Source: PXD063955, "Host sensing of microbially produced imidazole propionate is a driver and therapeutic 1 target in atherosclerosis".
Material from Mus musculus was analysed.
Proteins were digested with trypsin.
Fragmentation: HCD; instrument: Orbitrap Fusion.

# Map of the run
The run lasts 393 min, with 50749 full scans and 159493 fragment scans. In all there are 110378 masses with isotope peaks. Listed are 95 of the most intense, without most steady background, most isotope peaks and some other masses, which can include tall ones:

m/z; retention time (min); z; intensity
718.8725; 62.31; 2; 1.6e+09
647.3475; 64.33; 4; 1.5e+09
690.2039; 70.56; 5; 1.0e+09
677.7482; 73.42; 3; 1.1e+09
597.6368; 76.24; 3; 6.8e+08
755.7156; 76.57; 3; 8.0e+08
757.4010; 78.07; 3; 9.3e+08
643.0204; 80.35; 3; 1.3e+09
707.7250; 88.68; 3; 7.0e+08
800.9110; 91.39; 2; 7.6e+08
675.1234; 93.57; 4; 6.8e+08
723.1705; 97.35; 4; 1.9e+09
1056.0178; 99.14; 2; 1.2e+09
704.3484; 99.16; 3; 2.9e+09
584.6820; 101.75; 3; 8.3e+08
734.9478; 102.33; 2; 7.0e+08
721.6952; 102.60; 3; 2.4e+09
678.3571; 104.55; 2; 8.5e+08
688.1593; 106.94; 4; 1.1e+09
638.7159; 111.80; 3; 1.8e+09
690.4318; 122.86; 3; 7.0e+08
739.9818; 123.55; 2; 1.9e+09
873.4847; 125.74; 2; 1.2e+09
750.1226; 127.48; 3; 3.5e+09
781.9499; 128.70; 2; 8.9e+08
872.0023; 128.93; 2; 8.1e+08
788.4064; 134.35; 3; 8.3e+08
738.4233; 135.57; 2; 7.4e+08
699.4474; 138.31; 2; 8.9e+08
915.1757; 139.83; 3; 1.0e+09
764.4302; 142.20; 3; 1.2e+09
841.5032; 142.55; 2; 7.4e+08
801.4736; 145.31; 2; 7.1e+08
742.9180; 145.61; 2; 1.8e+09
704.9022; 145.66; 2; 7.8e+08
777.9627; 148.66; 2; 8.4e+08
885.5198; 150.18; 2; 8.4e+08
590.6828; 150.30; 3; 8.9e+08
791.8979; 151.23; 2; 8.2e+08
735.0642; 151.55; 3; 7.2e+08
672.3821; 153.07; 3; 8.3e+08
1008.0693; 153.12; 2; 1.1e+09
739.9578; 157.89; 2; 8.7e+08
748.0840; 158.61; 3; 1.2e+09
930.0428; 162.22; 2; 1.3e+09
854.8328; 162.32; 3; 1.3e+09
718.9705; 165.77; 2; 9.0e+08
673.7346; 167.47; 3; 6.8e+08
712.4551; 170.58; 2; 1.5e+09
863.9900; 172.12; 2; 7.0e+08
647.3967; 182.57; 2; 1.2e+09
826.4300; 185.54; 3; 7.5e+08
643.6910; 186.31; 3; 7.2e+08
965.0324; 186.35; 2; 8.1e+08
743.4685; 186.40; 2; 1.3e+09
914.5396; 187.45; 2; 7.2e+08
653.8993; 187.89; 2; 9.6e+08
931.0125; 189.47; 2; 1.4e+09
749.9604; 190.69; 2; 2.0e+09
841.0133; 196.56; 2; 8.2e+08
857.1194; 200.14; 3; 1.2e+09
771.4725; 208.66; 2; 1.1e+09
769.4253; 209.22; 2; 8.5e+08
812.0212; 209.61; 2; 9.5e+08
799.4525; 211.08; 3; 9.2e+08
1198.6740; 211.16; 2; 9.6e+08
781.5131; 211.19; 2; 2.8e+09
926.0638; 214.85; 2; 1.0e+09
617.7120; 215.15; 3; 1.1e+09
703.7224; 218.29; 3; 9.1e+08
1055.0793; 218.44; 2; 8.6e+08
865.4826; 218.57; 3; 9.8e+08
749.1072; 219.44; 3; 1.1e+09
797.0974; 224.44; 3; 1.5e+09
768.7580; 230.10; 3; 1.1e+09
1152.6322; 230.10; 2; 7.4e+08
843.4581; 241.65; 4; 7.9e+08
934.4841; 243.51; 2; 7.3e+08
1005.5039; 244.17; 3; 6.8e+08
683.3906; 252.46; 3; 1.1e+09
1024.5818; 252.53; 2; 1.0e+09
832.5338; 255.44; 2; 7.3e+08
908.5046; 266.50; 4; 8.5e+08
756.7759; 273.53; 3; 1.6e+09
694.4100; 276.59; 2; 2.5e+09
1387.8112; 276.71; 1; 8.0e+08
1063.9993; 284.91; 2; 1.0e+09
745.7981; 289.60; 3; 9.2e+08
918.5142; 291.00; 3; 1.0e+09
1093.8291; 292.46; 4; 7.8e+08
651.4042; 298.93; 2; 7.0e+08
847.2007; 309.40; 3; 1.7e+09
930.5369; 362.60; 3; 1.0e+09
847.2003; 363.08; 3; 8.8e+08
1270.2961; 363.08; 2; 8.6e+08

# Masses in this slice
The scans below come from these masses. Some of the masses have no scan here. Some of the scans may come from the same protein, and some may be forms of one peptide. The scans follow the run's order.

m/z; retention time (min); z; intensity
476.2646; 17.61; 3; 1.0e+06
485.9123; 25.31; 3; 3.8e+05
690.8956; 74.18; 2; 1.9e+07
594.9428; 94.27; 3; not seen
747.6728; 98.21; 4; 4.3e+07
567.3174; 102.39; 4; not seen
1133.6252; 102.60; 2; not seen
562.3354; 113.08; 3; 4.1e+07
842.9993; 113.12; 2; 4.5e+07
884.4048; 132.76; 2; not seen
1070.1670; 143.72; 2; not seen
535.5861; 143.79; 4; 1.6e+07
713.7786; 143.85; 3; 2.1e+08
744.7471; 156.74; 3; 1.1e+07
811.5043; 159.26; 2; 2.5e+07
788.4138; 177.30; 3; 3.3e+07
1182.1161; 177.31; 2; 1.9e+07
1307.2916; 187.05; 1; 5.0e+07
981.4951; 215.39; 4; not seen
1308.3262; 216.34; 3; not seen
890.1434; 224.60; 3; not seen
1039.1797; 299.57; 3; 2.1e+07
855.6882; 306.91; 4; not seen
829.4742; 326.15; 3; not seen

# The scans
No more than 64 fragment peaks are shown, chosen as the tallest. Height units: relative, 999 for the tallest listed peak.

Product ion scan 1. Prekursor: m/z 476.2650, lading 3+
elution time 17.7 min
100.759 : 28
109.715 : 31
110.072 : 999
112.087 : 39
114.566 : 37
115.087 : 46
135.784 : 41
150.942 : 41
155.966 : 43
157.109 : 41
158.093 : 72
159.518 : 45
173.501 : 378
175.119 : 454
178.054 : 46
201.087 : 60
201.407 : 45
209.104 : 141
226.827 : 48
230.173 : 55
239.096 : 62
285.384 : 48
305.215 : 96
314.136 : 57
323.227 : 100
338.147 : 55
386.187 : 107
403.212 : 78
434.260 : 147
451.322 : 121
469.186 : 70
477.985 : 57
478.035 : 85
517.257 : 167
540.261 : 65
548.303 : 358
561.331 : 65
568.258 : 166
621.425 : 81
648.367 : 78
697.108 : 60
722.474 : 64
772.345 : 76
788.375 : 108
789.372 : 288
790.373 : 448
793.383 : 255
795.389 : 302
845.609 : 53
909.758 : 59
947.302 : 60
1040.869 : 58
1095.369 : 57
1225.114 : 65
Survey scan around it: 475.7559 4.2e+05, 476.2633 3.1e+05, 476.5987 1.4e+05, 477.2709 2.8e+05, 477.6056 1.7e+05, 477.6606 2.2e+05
Peptide: HAEMVHTGLK(tmtpro) (0.95)
Ions assigned:
110.072	imm H
209.104	b2
305.215	cleaved tag
338.147	b3
451.322	y1
469.186	b4
540.261	a5
568.258	b5
621.425	y3
722.474	y4

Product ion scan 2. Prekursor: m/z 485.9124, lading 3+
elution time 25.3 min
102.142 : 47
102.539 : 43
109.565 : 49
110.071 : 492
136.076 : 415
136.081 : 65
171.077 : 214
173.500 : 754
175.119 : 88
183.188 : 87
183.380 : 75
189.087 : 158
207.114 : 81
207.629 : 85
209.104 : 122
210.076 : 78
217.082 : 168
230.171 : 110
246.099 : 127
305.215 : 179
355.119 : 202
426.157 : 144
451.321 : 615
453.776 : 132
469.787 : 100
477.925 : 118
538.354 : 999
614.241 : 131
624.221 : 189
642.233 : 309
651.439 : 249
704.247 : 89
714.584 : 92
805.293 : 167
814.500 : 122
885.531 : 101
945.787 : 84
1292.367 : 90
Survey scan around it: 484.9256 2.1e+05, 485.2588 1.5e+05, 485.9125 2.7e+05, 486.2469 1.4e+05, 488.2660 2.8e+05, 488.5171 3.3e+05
Peptide: TDGC(cam)HAYLSK(tmtpro) (0.99)
Ions assigned:
110.071	imm H
136.076	imm Y
189.087	a2
209.104	internal HA
217.082	b2
305.215	cleaved tag
355.119	internal GC(cam)H
426.157	internal GC(cam)HA
451.321	y1
538.354	y2
624.221	b6-H2O
642.233	b6
651.439	y3
805.293	b7
814.500	y4
885.531	y5

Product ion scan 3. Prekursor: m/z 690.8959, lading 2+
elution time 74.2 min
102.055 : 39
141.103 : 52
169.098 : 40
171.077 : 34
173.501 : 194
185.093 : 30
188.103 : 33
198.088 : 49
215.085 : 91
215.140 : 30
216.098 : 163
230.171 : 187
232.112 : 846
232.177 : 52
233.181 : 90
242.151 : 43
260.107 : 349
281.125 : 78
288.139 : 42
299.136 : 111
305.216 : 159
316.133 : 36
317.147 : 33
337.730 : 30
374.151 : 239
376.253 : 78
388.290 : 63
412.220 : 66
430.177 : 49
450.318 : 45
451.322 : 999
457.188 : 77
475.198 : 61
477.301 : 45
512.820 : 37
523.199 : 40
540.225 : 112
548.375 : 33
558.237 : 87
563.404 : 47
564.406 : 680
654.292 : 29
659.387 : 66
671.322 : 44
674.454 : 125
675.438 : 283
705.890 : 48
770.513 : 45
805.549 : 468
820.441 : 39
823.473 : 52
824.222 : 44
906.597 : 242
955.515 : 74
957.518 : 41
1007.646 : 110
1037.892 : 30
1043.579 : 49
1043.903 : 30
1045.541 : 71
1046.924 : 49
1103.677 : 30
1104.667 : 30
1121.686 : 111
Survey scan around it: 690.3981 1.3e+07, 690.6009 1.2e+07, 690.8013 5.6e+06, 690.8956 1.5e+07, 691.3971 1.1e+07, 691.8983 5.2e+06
Peptide: C(cam)VNTTLQIK(tmtpro) (0.99)
Ions assigned:
188.103	internal NT-CO
198.088	internal NT-H2O
215.140	internal TL
216.098	internal NT
232.112	a2
242.151	internal LQ
260.107	b2
299.136	internal NTT-H2O
305.216	cleaved tag
317.147	internal NTT
374.151	b3
451.322	y1
457.188	b4-H2O
475.198	b4
558.237	b5-H2O
564.406	y2
671.322	b6-H2O
674.454	y3-H2O
675.438	y3-NH3
805.549	y4
906.597	y5
1007.646	y6
1103.677	y7-H2O
1104.667	y7-NH3
1121.686	y7

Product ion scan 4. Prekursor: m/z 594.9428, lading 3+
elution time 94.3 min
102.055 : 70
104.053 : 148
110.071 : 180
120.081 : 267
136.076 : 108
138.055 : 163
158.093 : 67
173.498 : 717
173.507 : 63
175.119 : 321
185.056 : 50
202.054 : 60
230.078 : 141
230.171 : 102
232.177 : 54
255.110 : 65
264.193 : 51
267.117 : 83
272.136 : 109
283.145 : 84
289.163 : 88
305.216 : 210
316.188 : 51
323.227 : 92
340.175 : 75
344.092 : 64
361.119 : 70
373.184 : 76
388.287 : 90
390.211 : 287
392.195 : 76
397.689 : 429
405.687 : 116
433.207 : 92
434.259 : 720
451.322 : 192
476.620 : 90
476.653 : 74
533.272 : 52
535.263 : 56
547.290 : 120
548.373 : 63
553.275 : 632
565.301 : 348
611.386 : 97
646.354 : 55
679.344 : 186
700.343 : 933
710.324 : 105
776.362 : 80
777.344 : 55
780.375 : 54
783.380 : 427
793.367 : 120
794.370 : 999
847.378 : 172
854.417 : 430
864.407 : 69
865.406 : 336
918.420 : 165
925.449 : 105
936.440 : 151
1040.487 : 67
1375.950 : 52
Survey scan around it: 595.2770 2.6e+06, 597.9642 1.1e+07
Peptide: (tmtpro)-EMNDAAM(ox)FYTNR (0.99)
Ions assigned:
102.055	imm E
104.053	imm M
120.081	imm F
136.076	imm Y
158.093	y1-NH3
175.119	y1
230.078	internal ND
272.136	y2-NH3
289.163	y2
305.216	cleaved tag
361.119	internal MND
373.184	y3-NH3
390.211	y3
434.259	b1
535.263	y4-H2O
547.290	b2-H2O
553.275	y4
565.301	b2
679.344	b3
700.343	y5
776.362	b4-H2O
777.344	b4-NH3
783.380	y6-CH4SO
794.370	b4
847.378	y6
854.417	y7-CH4SO
865.406	b5
918.420	y7
925.449	y8-CH4SO
936.440	b6
1040.487	y9-CH4SO

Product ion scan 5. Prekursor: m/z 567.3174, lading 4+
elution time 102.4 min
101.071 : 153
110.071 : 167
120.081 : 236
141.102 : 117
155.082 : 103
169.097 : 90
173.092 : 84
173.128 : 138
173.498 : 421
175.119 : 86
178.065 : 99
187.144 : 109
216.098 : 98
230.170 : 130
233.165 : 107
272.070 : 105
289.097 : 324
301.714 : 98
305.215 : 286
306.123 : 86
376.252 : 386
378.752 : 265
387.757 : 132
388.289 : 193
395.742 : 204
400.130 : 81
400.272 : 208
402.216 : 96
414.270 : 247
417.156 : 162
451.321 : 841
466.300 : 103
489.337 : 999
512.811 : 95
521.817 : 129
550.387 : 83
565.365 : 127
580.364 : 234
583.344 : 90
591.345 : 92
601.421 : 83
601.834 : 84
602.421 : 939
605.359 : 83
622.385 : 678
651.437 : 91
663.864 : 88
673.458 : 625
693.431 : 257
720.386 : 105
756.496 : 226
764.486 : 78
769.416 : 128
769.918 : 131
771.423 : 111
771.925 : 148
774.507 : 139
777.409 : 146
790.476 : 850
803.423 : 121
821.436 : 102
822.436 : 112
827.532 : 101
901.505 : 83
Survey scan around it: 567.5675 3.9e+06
Peptide: (tmtpro)-ALLATASQC(cam)QQPAGNK(tmtpro) (0.99)
Ions assigned:
101.071	imm Q
141.102	internal PA-CO
155.082	internal AT-H2O
169.097	internal PA
173.092	internal AT
216.098	internal SQ
289.097	internal QC(cam)
305.215	cleaved tag
376.252	b1
395.742	y5^2
417.156	internal QC(cam)Q
451.321	y1
489.337	b2
565.365	y2
602.421	b3
605.359	y3-NH3
622.385	y3
673.458	b4
756.496	b5-H2O
774.507	b5
790.476	y5
827.532	b6-H2O
901.505	y6-NH3

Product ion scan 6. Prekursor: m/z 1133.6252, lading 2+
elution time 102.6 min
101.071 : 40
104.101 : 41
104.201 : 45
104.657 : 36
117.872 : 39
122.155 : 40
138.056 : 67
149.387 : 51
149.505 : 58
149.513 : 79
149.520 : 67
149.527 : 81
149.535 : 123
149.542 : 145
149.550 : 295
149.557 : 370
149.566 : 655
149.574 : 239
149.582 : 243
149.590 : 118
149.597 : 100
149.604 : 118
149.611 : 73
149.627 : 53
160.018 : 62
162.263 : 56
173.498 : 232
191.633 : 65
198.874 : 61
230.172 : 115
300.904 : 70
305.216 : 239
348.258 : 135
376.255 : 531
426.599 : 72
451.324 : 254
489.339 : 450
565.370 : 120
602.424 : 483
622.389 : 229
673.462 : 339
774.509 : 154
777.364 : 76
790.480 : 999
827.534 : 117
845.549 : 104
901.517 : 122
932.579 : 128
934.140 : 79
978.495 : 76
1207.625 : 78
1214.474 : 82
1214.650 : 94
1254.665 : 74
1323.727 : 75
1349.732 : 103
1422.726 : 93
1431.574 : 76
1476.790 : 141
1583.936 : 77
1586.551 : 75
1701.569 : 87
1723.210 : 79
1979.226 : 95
Same neutral mass as scan 5, in a different charge state and at about the same time. Recurring here: that scan's b2, b3, b4, b5, y1, y2, y3 and y5.
Peptide: (tmtpro)-ALLATASQC(cam)QQPAGNK(tmtpro) (0.99)
Ions assigned:
101.071	imm Q
305.216	cleaved tag
348.258	a1
376.255	b1
451.324	y1
489.339	b2
565.370	y2
602.424	b3
622.389	y3
673.462	b4
774.509	b5
790.480	y5
827.534	b6-H2O
845.549	b6
901.517	y6-NH3
932.579	b7
1476.790	b11

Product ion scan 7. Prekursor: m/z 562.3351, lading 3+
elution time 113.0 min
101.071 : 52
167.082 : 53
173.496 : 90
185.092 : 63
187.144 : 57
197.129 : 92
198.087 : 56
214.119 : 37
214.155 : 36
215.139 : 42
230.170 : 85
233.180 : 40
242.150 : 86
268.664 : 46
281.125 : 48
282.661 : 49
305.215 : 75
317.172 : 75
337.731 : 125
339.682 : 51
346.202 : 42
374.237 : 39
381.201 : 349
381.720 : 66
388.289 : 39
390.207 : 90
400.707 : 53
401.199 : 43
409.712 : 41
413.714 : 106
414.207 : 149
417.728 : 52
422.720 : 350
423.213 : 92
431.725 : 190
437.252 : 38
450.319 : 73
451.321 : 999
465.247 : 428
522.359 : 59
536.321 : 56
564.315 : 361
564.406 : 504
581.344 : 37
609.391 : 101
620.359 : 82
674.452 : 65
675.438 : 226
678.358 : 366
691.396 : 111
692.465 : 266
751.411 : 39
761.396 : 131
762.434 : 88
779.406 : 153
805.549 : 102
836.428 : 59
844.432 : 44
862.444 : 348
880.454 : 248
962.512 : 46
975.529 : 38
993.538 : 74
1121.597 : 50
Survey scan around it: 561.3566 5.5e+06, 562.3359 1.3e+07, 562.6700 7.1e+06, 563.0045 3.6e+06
Compared with scan 3, the neutral mass is about 304.21 Da heavier. The peaks in common include that scan's y1, y2 and y4. Moved by the same mass: that scan's b2 to 564.315, b3 to 678.358, b4 to 779.406.
Peptide: (tmtpro)-C(cam)VNTTLQIK(tmtpro) (0.99)
Ions assigned:
101.071	imm Q
187.144	internal TL-CO
197.129	internal TL-H2O
214.119	internal VN
214.155	internal LQ-CO
215.139	internal TL
242.150	internal LQ
305.215	cleaved tag
437.252	a1
451.321	y1
465.247	b1
536.321	a2
564.315	b2
564.406	y2
674.452	y3-H2O
675.438	y3-NH3
678.358	b3
692.465	y3
751.411	a4
761.396	b4-H2O
779.406	b4
805.549	y4
862.444	b5-H2O
880.454	b5
975.529	b6-H2O
993.538	b6
1121.597	b7
Probably co-isolated: (tmtpro)-SVEAAAELSAK(tmtpro)/3 at m/z 562.00, with y2 522.359, y3 609.391, b3 620.359, b4 691.396, b5 762.434, b7 962.512

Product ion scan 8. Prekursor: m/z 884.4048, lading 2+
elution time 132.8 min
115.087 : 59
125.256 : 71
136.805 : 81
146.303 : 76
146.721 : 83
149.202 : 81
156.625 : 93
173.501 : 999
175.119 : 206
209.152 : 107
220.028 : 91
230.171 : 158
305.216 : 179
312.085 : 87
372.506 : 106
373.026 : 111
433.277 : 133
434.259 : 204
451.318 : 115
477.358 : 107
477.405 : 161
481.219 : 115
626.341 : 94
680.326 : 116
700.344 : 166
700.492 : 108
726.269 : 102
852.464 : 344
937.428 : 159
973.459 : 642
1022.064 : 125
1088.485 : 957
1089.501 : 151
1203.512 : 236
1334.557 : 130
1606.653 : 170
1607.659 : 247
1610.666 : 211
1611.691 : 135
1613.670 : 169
Against scan 4, this peptide measures about 15.01 Da lighter. Recurring here: scan 4's b1, y1 and y5.
Peptide: (tmtpro)-EMN(deam)DAAMFYTNR (0.99)
Ions assigned:
175.119	y1
305.216	cleaved tag
434.259	b1
680.326	b3
700.344	y5
937.428	b6
973.459	y8
1088.485	y9
1203.512	y10
1334.557	y11

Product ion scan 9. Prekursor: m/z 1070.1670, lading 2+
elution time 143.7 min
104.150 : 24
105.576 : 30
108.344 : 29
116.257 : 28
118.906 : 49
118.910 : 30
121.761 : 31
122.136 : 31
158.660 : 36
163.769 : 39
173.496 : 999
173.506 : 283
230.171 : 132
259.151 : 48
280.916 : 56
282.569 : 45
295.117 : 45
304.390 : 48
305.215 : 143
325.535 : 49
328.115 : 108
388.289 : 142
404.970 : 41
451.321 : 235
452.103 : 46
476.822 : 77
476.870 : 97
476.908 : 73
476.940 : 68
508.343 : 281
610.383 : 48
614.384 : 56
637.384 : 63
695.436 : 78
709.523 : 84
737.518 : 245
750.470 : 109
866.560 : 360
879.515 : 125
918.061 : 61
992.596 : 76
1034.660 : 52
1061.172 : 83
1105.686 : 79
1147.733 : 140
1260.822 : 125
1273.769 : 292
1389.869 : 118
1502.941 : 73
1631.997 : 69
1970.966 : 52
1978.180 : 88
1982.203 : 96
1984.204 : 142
Peptide: (tmtpro)-K(tmtpro)EPALLELEGK(tmtpro) (0.99)
Ions assigned:
305.215	cleaved tag
451.321	y1
508.343	y2
637.384	y3
695.436	b7^2
709.523	a1
737.518	b1
750.470	y4
866.560	b2
879.515	y5
992.596	y6
1034.660	b4
1061.172	p-H2O^2
1105.686	y7
1147.733	b5
1260.822	b6
1273.769	y9
1389.869	b7
1502.941	b8
1631.997	b9

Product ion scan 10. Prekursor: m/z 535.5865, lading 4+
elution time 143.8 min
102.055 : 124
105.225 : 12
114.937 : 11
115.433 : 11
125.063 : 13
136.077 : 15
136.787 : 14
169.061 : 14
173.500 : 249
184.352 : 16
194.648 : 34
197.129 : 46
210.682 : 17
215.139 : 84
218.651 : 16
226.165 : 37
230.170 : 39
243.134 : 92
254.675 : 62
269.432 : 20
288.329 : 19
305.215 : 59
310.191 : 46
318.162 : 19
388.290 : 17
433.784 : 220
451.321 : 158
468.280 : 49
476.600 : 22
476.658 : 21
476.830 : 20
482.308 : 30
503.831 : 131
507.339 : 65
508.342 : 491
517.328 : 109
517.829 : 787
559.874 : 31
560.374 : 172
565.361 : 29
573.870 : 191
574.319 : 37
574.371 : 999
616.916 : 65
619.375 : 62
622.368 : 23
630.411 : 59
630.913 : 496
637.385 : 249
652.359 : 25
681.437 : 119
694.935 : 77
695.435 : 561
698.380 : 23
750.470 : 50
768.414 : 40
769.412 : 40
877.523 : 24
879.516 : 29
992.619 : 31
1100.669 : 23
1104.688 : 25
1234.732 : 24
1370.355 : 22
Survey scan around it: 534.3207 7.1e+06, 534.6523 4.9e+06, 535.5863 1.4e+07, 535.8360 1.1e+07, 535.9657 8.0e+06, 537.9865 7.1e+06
Same neutral mass as scan 9, at another charge and at about the same time. The peaks in common include scan 9's b7^2, y1, y2, y3, y4 and y5.
Peptide: (tmtpro)-K(tmtpro)EPALLELEGK(tmtpro) (0.99)
Ions assigned:
102.055	imm E
215.139	internal LE-CO
226.165	y1^2
243.134	internal LE
254.675	y2^2
305.215	cleaved tag
310.191	y3-H2O^2
433.784	b2^2
451.321	y1
482.308	b3^2
508.342	y2
517.829	b4^2
565.361	b5-H2O^2
574.371	b5^2
619.375	y3-H2O
630.913	b6^2
637.385	y3
695.435	b7^2
750.470	y4
879.516	y5

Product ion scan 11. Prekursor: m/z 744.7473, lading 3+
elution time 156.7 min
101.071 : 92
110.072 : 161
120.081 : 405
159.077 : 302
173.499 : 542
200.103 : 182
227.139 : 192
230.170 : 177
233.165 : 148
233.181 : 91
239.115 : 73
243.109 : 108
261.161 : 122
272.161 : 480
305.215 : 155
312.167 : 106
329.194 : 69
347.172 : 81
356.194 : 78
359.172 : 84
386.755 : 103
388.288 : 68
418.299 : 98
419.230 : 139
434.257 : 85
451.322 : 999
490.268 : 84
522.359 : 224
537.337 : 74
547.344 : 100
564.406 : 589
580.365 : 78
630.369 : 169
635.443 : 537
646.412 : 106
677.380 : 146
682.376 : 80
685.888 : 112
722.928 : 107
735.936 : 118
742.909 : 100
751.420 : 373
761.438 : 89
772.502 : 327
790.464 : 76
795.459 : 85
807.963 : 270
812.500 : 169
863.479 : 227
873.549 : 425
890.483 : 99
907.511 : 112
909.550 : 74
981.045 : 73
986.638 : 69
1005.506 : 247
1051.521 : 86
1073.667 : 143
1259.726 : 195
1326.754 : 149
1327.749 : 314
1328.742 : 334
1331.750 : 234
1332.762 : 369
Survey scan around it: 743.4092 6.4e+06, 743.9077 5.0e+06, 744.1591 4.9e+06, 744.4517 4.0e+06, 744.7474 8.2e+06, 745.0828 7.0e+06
Peptide: SALFAQINQGESITHALK(tmtpro) (0.99)
Ions assigned:
101.071	imm Q
110.072	imm H
120.081	imm F
159.077	b2
200.103	internal AQ
233.165	internal LF-CO
239.115	internal TH
243.109	internal NQ
261.161	internal LF
272.161	b3
305.215	cleaved tag
347.172	internal FAQ
356.194	internal QIN
386.755	y4^2
419.230	b4
451.322	y1
490.268	b5
537.337	y7^2
564.406	y2
630.369	y9^2
635.443	y3
685.888	y10-NH3^2
742.909	y11-NH3^2
751.420	y11^2
772.502	y4
807.963	y12^2
863.479	y13-NH3^2
873.549	y5
907.511	y14^2
981.045	y15^2
986.638	y6
1073.667	y7
1259.726	y9

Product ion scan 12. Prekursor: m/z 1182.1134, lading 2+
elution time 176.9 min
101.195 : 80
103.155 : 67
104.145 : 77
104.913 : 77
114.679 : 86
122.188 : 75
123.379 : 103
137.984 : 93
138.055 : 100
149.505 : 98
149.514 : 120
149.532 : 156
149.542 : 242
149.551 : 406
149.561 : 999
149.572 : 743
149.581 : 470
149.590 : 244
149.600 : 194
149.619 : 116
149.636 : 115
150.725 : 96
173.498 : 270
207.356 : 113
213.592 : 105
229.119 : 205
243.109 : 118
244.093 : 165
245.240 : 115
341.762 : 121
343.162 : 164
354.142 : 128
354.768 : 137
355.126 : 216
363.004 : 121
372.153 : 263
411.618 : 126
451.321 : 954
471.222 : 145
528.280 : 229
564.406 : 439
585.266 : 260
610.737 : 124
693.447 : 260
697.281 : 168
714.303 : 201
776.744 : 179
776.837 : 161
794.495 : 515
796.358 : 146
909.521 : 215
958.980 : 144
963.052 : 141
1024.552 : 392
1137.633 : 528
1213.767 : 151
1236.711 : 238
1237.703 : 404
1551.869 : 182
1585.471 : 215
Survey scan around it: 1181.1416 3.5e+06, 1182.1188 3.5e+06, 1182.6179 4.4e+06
Peptide: VENQENVSNLVIDDTELK(tmtpro) (0.99)
Ions assigned:
229.119	b2
343.162	b3
354.142	internal ENQ-H2O
372.153	internal ENQ
451.321	y1
471.222	b4
564.406	y2
693.447	y3
697.281	b6-NH3
714.303	b6
794.495	y4
796.358	b7-NH3
909.521	y5
1024.552	y6
1137.633	y7
1236.711	y8

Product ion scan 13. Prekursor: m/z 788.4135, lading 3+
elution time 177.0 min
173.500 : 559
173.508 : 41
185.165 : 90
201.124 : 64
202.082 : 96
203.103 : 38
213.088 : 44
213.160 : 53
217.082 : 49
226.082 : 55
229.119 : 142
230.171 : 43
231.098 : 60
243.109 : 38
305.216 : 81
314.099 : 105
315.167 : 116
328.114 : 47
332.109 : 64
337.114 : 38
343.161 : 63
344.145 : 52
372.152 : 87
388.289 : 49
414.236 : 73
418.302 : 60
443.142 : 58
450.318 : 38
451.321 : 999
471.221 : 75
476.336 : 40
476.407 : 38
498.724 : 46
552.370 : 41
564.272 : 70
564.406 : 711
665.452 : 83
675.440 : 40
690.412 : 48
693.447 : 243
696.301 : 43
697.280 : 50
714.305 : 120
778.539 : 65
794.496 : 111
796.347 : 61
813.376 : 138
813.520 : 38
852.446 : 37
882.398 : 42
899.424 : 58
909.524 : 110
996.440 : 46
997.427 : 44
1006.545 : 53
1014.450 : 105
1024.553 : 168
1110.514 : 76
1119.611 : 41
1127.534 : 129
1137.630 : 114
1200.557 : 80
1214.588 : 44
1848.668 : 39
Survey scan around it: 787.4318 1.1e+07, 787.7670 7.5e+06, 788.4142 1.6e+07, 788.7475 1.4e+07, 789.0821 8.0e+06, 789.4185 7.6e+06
Same neutral mass as scan 12, in a different charge state and at about the same time. Shared peaks include scan 12's b6, y1, y2, y3, y4, y5, y6 and y7.
Peptide: VENQENVSNLVIDDTELK(tmtpro) (0.99)
Ions assigned:
185.165	internal LV-CO
201.124	a2
202.082	internal SN
203.103	internal TE-CO
213.088	internal TE-H2O
213.160	internal LV
217.082	internal DT
229.119	b2
231.098	internal TE
243.109	internal NQ
305.216	cleaved tag
314.099	internal DDT-H2O
315.167	a3
332.109	internal DDT
343.161	b3
344.145	internal IDD
372.152	internal ENQ
414.236	internal VSNL
451.321	y1
471.221	b4
564.406	y2
675.440	y3-H2O
693.447	y3
696.301	b6-H2O
697.280	b6-NH3
714.305	b6
794.496	y4
796.347	b7-NH3
813.376	b7
882.398	b8-H2O
909.524	y5
996.440	b9-H2O
997.427	b9-NH3
1006.545	y6-H2O
1014.450	b9
1024.553	y6
1110.514	b10-NH3
1127.534	b10
1137.630	y7

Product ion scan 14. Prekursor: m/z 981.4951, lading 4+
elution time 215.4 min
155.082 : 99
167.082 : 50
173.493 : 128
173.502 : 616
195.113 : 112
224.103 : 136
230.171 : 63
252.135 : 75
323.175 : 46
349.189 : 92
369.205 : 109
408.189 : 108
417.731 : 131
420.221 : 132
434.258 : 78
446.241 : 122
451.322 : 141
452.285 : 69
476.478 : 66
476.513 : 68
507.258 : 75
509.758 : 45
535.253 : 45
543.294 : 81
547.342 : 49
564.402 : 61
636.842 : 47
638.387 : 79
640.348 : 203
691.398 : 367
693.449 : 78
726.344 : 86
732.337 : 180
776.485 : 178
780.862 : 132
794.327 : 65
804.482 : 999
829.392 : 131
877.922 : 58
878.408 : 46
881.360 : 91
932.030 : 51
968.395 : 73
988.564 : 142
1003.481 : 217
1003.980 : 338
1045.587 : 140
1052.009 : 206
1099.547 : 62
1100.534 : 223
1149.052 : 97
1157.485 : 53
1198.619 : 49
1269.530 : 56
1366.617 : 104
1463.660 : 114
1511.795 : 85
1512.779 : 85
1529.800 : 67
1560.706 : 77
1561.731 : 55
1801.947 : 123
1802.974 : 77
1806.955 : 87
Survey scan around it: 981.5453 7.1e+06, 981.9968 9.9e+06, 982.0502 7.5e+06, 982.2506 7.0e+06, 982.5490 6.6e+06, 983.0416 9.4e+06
Peptide: (tmtpro)-ELSGLPSGPSVGSGPPPPPPGPPPPPISTSSGSDDSASR (0.99)
Ions assigned:
155.082	internal GP
195.113	internal PP
252.135	internal GPP
349.189	internal GPPP
420.221	y4
434.258	b1
446.241	internal PPPPG
535.253	y5
543.294	internal PPPPPG
547.342	b2
691.398	b4
732.337	y15^2
776.485	a5
780.862	y16^2
794.327	y8
804.482	b5
829.392	y17^2
877.922	y18^2
881.360	y9
968.395	y10
988.564	b7
1003.481	y21^2
1003.980	y21^2 13C
1045.587	b8
1052.009	y22^2
1100.534	y23^2
1149.052	y24^2
1366.617	y14
1463.660	y15
1511.795	b14-H2O
1529.800	b14
1560.706	y16
1802.974	b17-H2O

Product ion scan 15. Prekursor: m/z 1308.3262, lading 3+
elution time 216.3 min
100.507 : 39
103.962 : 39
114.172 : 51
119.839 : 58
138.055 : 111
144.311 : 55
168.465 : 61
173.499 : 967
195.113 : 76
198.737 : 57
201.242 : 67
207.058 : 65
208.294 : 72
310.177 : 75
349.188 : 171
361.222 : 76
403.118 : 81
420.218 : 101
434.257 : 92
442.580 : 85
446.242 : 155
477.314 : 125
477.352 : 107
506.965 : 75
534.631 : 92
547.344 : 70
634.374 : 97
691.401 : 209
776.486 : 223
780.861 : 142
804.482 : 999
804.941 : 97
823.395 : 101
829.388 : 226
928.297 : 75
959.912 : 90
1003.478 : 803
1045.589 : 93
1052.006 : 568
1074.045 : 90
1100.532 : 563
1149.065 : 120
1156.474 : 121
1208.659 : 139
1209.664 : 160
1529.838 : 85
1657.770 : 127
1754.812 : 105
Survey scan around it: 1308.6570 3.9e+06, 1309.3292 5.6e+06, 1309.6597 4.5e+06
The same neutral mass as scan 14, in a different charge state. Recurring here: scan 14's b8, y4, y16^2, y17^2, y21^2, y22^2, y23^2 and y24^2.
Peptide: (tmtpro)-ELSGLPSGPSVGSGPPPPPPGPPPPPISTSSGSDDSASR (0.90)
Ions assigned:
195.113	internal PP
349.188	internal GPPP
420.218	y4
434.257	b1
446.242	internal PPPPG
547.344	b2
634.374	b3
691.401	b4
776.486	a5
780.861	y16^2
804.482	b5
829.388	y17^2
1003.478	y21^2
1045.589	b8
1052.006	y22^2
1100.532	y23^2
1149.065	y24^2
1156.474	y12
1657.770	y17
1754.812	y18

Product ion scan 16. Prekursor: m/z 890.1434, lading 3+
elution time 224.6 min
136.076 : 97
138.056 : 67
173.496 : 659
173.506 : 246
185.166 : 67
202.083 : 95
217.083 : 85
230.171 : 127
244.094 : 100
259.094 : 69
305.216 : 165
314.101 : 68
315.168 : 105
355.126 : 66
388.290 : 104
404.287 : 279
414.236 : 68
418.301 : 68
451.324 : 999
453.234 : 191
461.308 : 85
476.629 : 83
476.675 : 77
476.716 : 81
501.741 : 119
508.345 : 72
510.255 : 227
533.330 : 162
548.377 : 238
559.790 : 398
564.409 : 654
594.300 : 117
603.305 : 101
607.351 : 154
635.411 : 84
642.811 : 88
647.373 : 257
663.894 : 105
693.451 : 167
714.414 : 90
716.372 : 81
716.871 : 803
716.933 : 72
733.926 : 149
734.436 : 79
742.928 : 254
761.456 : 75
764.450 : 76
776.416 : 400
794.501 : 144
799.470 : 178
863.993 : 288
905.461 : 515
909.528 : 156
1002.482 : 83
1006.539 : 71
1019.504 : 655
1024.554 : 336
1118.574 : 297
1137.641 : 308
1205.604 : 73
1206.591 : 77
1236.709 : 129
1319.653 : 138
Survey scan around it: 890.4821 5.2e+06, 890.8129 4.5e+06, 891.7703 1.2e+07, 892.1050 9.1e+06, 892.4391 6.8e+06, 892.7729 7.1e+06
Relative to scan 13, this peptide measures about 305.19 Da heavier. Shared peaks include scan 13's y1, y2, y3, y4, y5, y6 and y7. Shifted by that mass: scan 13's b4 to 776.416, b6 to 1019.504, b7 to 1118.574, b9 to 1319.653.
Peptide: (tmtpro)-VENQ(deam)ENVSNLVIDDTELK(tmtpro) (0.95)
Ions assigned:
202.083	internal SN
217.083	internal DT
244.094	internal EN
259.094	internal Q(deam)E
305.216	cleaved tag
315.168	internal SNL
404.287	b1
414.236	internal VSNL
451.324	y1
533.330	b2
564.409	y2
647.373	b3
693.451	y3
776.416	b4
794.501	y4
905.461	b5
909.528	y5
1002.482	b6-NH3
1006.539	y6-H2O
1019.504	b6
1024.554	y6
1118.574	b7
1137.641	y7
1205.604	b8
1236.709	y8
1319.653	b9

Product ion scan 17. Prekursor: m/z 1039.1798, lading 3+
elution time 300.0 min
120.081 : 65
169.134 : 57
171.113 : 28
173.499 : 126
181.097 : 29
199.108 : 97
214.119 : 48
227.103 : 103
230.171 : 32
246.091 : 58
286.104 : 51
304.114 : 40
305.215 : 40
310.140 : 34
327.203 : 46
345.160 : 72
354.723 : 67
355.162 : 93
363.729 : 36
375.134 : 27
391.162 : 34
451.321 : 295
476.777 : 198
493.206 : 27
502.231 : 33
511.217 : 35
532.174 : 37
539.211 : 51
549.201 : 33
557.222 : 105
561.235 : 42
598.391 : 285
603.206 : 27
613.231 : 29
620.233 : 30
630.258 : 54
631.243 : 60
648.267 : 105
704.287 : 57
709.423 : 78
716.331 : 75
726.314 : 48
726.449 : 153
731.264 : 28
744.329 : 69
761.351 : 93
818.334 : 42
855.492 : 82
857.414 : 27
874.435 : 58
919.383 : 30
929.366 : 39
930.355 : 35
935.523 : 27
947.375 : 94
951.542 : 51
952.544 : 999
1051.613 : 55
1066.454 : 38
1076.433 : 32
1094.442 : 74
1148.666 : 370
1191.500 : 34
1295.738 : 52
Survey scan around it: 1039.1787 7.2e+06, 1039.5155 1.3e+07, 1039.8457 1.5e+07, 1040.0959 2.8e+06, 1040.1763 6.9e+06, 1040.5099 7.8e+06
Peptide: SSEMNVLIPTEGGDFNEFPVPEQFK(tmtpro) (0.99)
Ions assigned:
120.081	imm F
171.113	internal PT-CO
181.097	internal PT-H2O
199.108	internal PT
214.119	internal NV
227.103	internal PE
246.091	internal MN
286.104	b3-H2O
304.114	b3
305.215	cleaved tag
327.203	internal NVL
345.160	internal MNV
355.162	internal PEQ
363.729	y3^2
375.134	internal EMN
391.162	internal FNE
451.321	y1
476.777	y5^2
502.231	internal PEQF
532.174	b5-NH3
549.201	b5
557.222	internal PTEGGD
598.391	y2
630.258	b6-H2O
631.243	b6-NH3
648.267	b6
709.423	y3-NH3
726.449	y3
744.329	b7-NH3
761.351	b7
855.492	y4
857.414	b8-NH3
874.435	b8
935.523	y5-NH3
952.544	y5
1051.613	y6
1148.666	y7
1295.738	y8

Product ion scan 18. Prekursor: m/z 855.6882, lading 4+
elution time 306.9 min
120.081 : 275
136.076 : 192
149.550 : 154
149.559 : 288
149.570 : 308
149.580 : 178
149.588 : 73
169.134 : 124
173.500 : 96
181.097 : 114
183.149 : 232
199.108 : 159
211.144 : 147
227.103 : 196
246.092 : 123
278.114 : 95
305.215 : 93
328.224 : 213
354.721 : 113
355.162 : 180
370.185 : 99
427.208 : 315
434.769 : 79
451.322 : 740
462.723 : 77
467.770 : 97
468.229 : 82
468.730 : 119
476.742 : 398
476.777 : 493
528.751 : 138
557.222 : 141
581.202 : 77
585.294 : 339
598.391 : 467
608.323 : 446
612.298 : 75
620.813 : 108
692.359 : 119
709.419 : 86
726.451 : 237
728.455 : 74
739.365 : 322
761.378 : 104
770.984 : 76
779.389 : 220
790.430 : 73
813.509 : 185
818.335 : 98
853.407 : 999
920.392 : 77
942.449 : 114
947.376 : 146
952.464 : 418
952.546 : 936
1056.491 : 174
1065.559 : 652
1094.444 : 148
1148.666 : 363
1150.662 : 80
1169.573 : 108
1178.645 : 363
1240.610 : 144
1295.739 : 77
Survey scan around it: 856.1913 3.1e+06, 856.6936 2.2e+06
Compared with scan 17, this peptide measures about 304.21 Da heavier. Recurring here: that scan's y1, y2, y3, y5, y5^2, y7 and y8. Moved by the same mass: scan 17's b3 to 608.323, b5 to 853.407, b7 to 1065.559, b8 to 1178.645.
Peptide: (tmtpro)-SSEMNVLIPTEGGDFNEFPVPEQFK(tmtpro) (0.99)
Ions assigned:
120.081	imm F
181.097	internal PT-H2O
183.149	internal IP-CO
199.108	internal PT
211.144	internal IP
227.103	internal PE
246.092	internal MN
305.215	cleaved tag
355.162	internal PEQ
451.322	y1
467.770	y5-H2O^2
476.777	y5^2
557.222	internal PTEGGD
598.391	y2
608.323	b3
709.419	y3-NH3
726.451	y3
739.365	b4
853.407	b5
952.546	y5
1065.559	b7
1148.666	y7
1178.645	b8
1295.739	y8

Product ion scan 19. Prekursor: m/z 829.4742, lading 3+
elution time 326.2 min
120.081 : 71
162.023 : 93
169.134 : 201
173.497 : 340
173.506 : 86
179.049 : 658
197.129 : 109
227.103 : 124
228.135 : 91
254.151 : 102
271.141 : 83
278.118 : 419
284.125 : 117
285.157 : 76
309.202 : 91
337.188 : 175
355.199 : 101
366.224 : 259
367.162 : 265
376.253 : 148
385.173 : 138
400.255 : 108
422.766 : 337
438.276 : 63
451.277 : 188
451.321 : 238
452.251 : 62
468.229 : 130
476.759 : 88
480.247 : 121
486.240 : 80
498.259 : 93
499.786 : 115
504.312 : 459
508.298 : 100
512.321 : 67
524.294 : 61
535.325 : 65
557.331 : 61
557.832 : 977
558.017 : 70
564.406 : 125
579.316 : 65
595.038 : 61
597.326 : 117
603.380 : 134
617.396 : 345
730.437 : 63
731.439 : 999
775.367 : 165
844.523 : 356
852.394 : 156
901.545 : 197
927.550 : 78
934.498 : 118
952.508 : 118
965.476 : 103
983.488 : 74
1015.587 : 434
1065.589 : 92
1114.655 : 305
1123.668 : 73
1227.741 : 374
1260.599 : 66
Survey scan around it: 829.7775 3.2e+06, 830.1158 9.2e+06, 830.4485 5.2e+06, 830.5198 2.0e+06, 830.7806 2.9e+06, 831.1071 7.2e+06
Peptide: (tmtpro)-VQAFDSLLANPVAEYLK(tmtpro) (0.85); else something else (0.15)
Ions assigned:
120.081	imm F
451.321	y1
564.406	y2
603.380	b3
927.550	y5
934.498	b6-H2O
952.508	b6
1065.589	b7
1123.668	y7

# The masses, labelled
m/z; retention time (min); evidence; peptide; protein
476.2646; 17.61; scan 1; HAEMVHTGLK(tmtpro); Cap1
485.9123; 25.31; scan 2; TDGC(cam)HAYLSK(tmtpro); Cap1
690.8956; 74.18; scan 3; C(cam)VNTTLQIK(tmtpro); Cap1
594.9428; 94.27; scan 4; (tmtpro)-EMNDAAM(ox)FYTNR; Cap1
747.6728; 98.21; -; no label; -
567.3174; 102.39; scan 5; (tmtpro)-ALLATASQC(cam)QQPAGNK(tmtpro); Cap1
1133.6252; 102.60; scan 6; (tmtpro)-ALLATASQC(cam)QQPAGNK(tmtpro); Cap1
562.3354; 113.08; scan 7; (tmtpro)-C(cam)VNTTLQIK(tmtpro); Cap1
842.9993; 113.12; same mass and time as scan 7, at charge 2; (tmtpro)-C(cam)VNTTLQIK(tmtpro); Cap1
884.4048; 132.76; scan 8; (tmtpro)-EMN(deam)DAAMFYTNR; Cap1
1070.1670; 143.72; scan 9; (tmtpro)-K(tmtpro)EPALLELEGK(tmtpro); Cap1
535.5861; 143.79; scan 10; (tmtpro)-K(tmtpro)EPALLELEGK(tmtpro); Cap1
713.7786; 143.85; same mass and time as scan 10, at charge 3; (tmtpro)-K(tmtpro)EPALLELEGK(tmtpro); Cap1
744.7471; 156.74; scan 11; SALFAQINQGESITHALK(tmtpro); Cap1
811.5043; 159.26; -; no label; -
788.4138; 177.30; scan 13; VENQENVSNLVIDDTELK(tmtpro); Cap1
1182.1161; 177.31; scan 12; VENQENVSNLVIDDTELK(tmtpro); Cap1
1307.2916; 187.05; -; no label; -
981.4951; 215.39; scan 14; (tmtpro)-ELSGLPSGPSVGSGPPPPPPGPPPPPISTSSGSDDSASR; Cap1
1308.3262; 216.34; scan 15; (tmtpro)-ELSGLPSGPSVGSGPPPPPPGPPPPPISTSSGSDDSASR; Cap1
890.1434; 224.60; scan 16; (tmtpro)-VENQ(deam)ENVSNLVIDDTELK(tmtpro); Cap1
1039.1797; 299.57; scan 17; SSEMNVLIPTEGGDFNEFPVPEQFK(tmtpro); Cap1
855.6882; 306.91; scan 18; (tmtpro)-SSEMNVLIPTEGGDFNEFPVPEQFK(tmtpro); Cap1
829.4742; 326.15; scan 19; (tmtpro)-VQAFDSLLANPVAEYLK(tmtpro); Cap1

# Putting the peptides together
- Scans 1, 2, 3, 4, 5, 6, 7, 8, 9, 10, 11, 12, 13, 14, 15, 16, 17, 18 and 19: 11 peptides of Adenylyl cyclase-associated protein 1 (Cap1, P40124). These scans cover residues 43-59, 71-80, 84-99, 155-166, 215-271, 316-326, 330-347, 355-363, 412-421 and 433-457 of its 474 residues.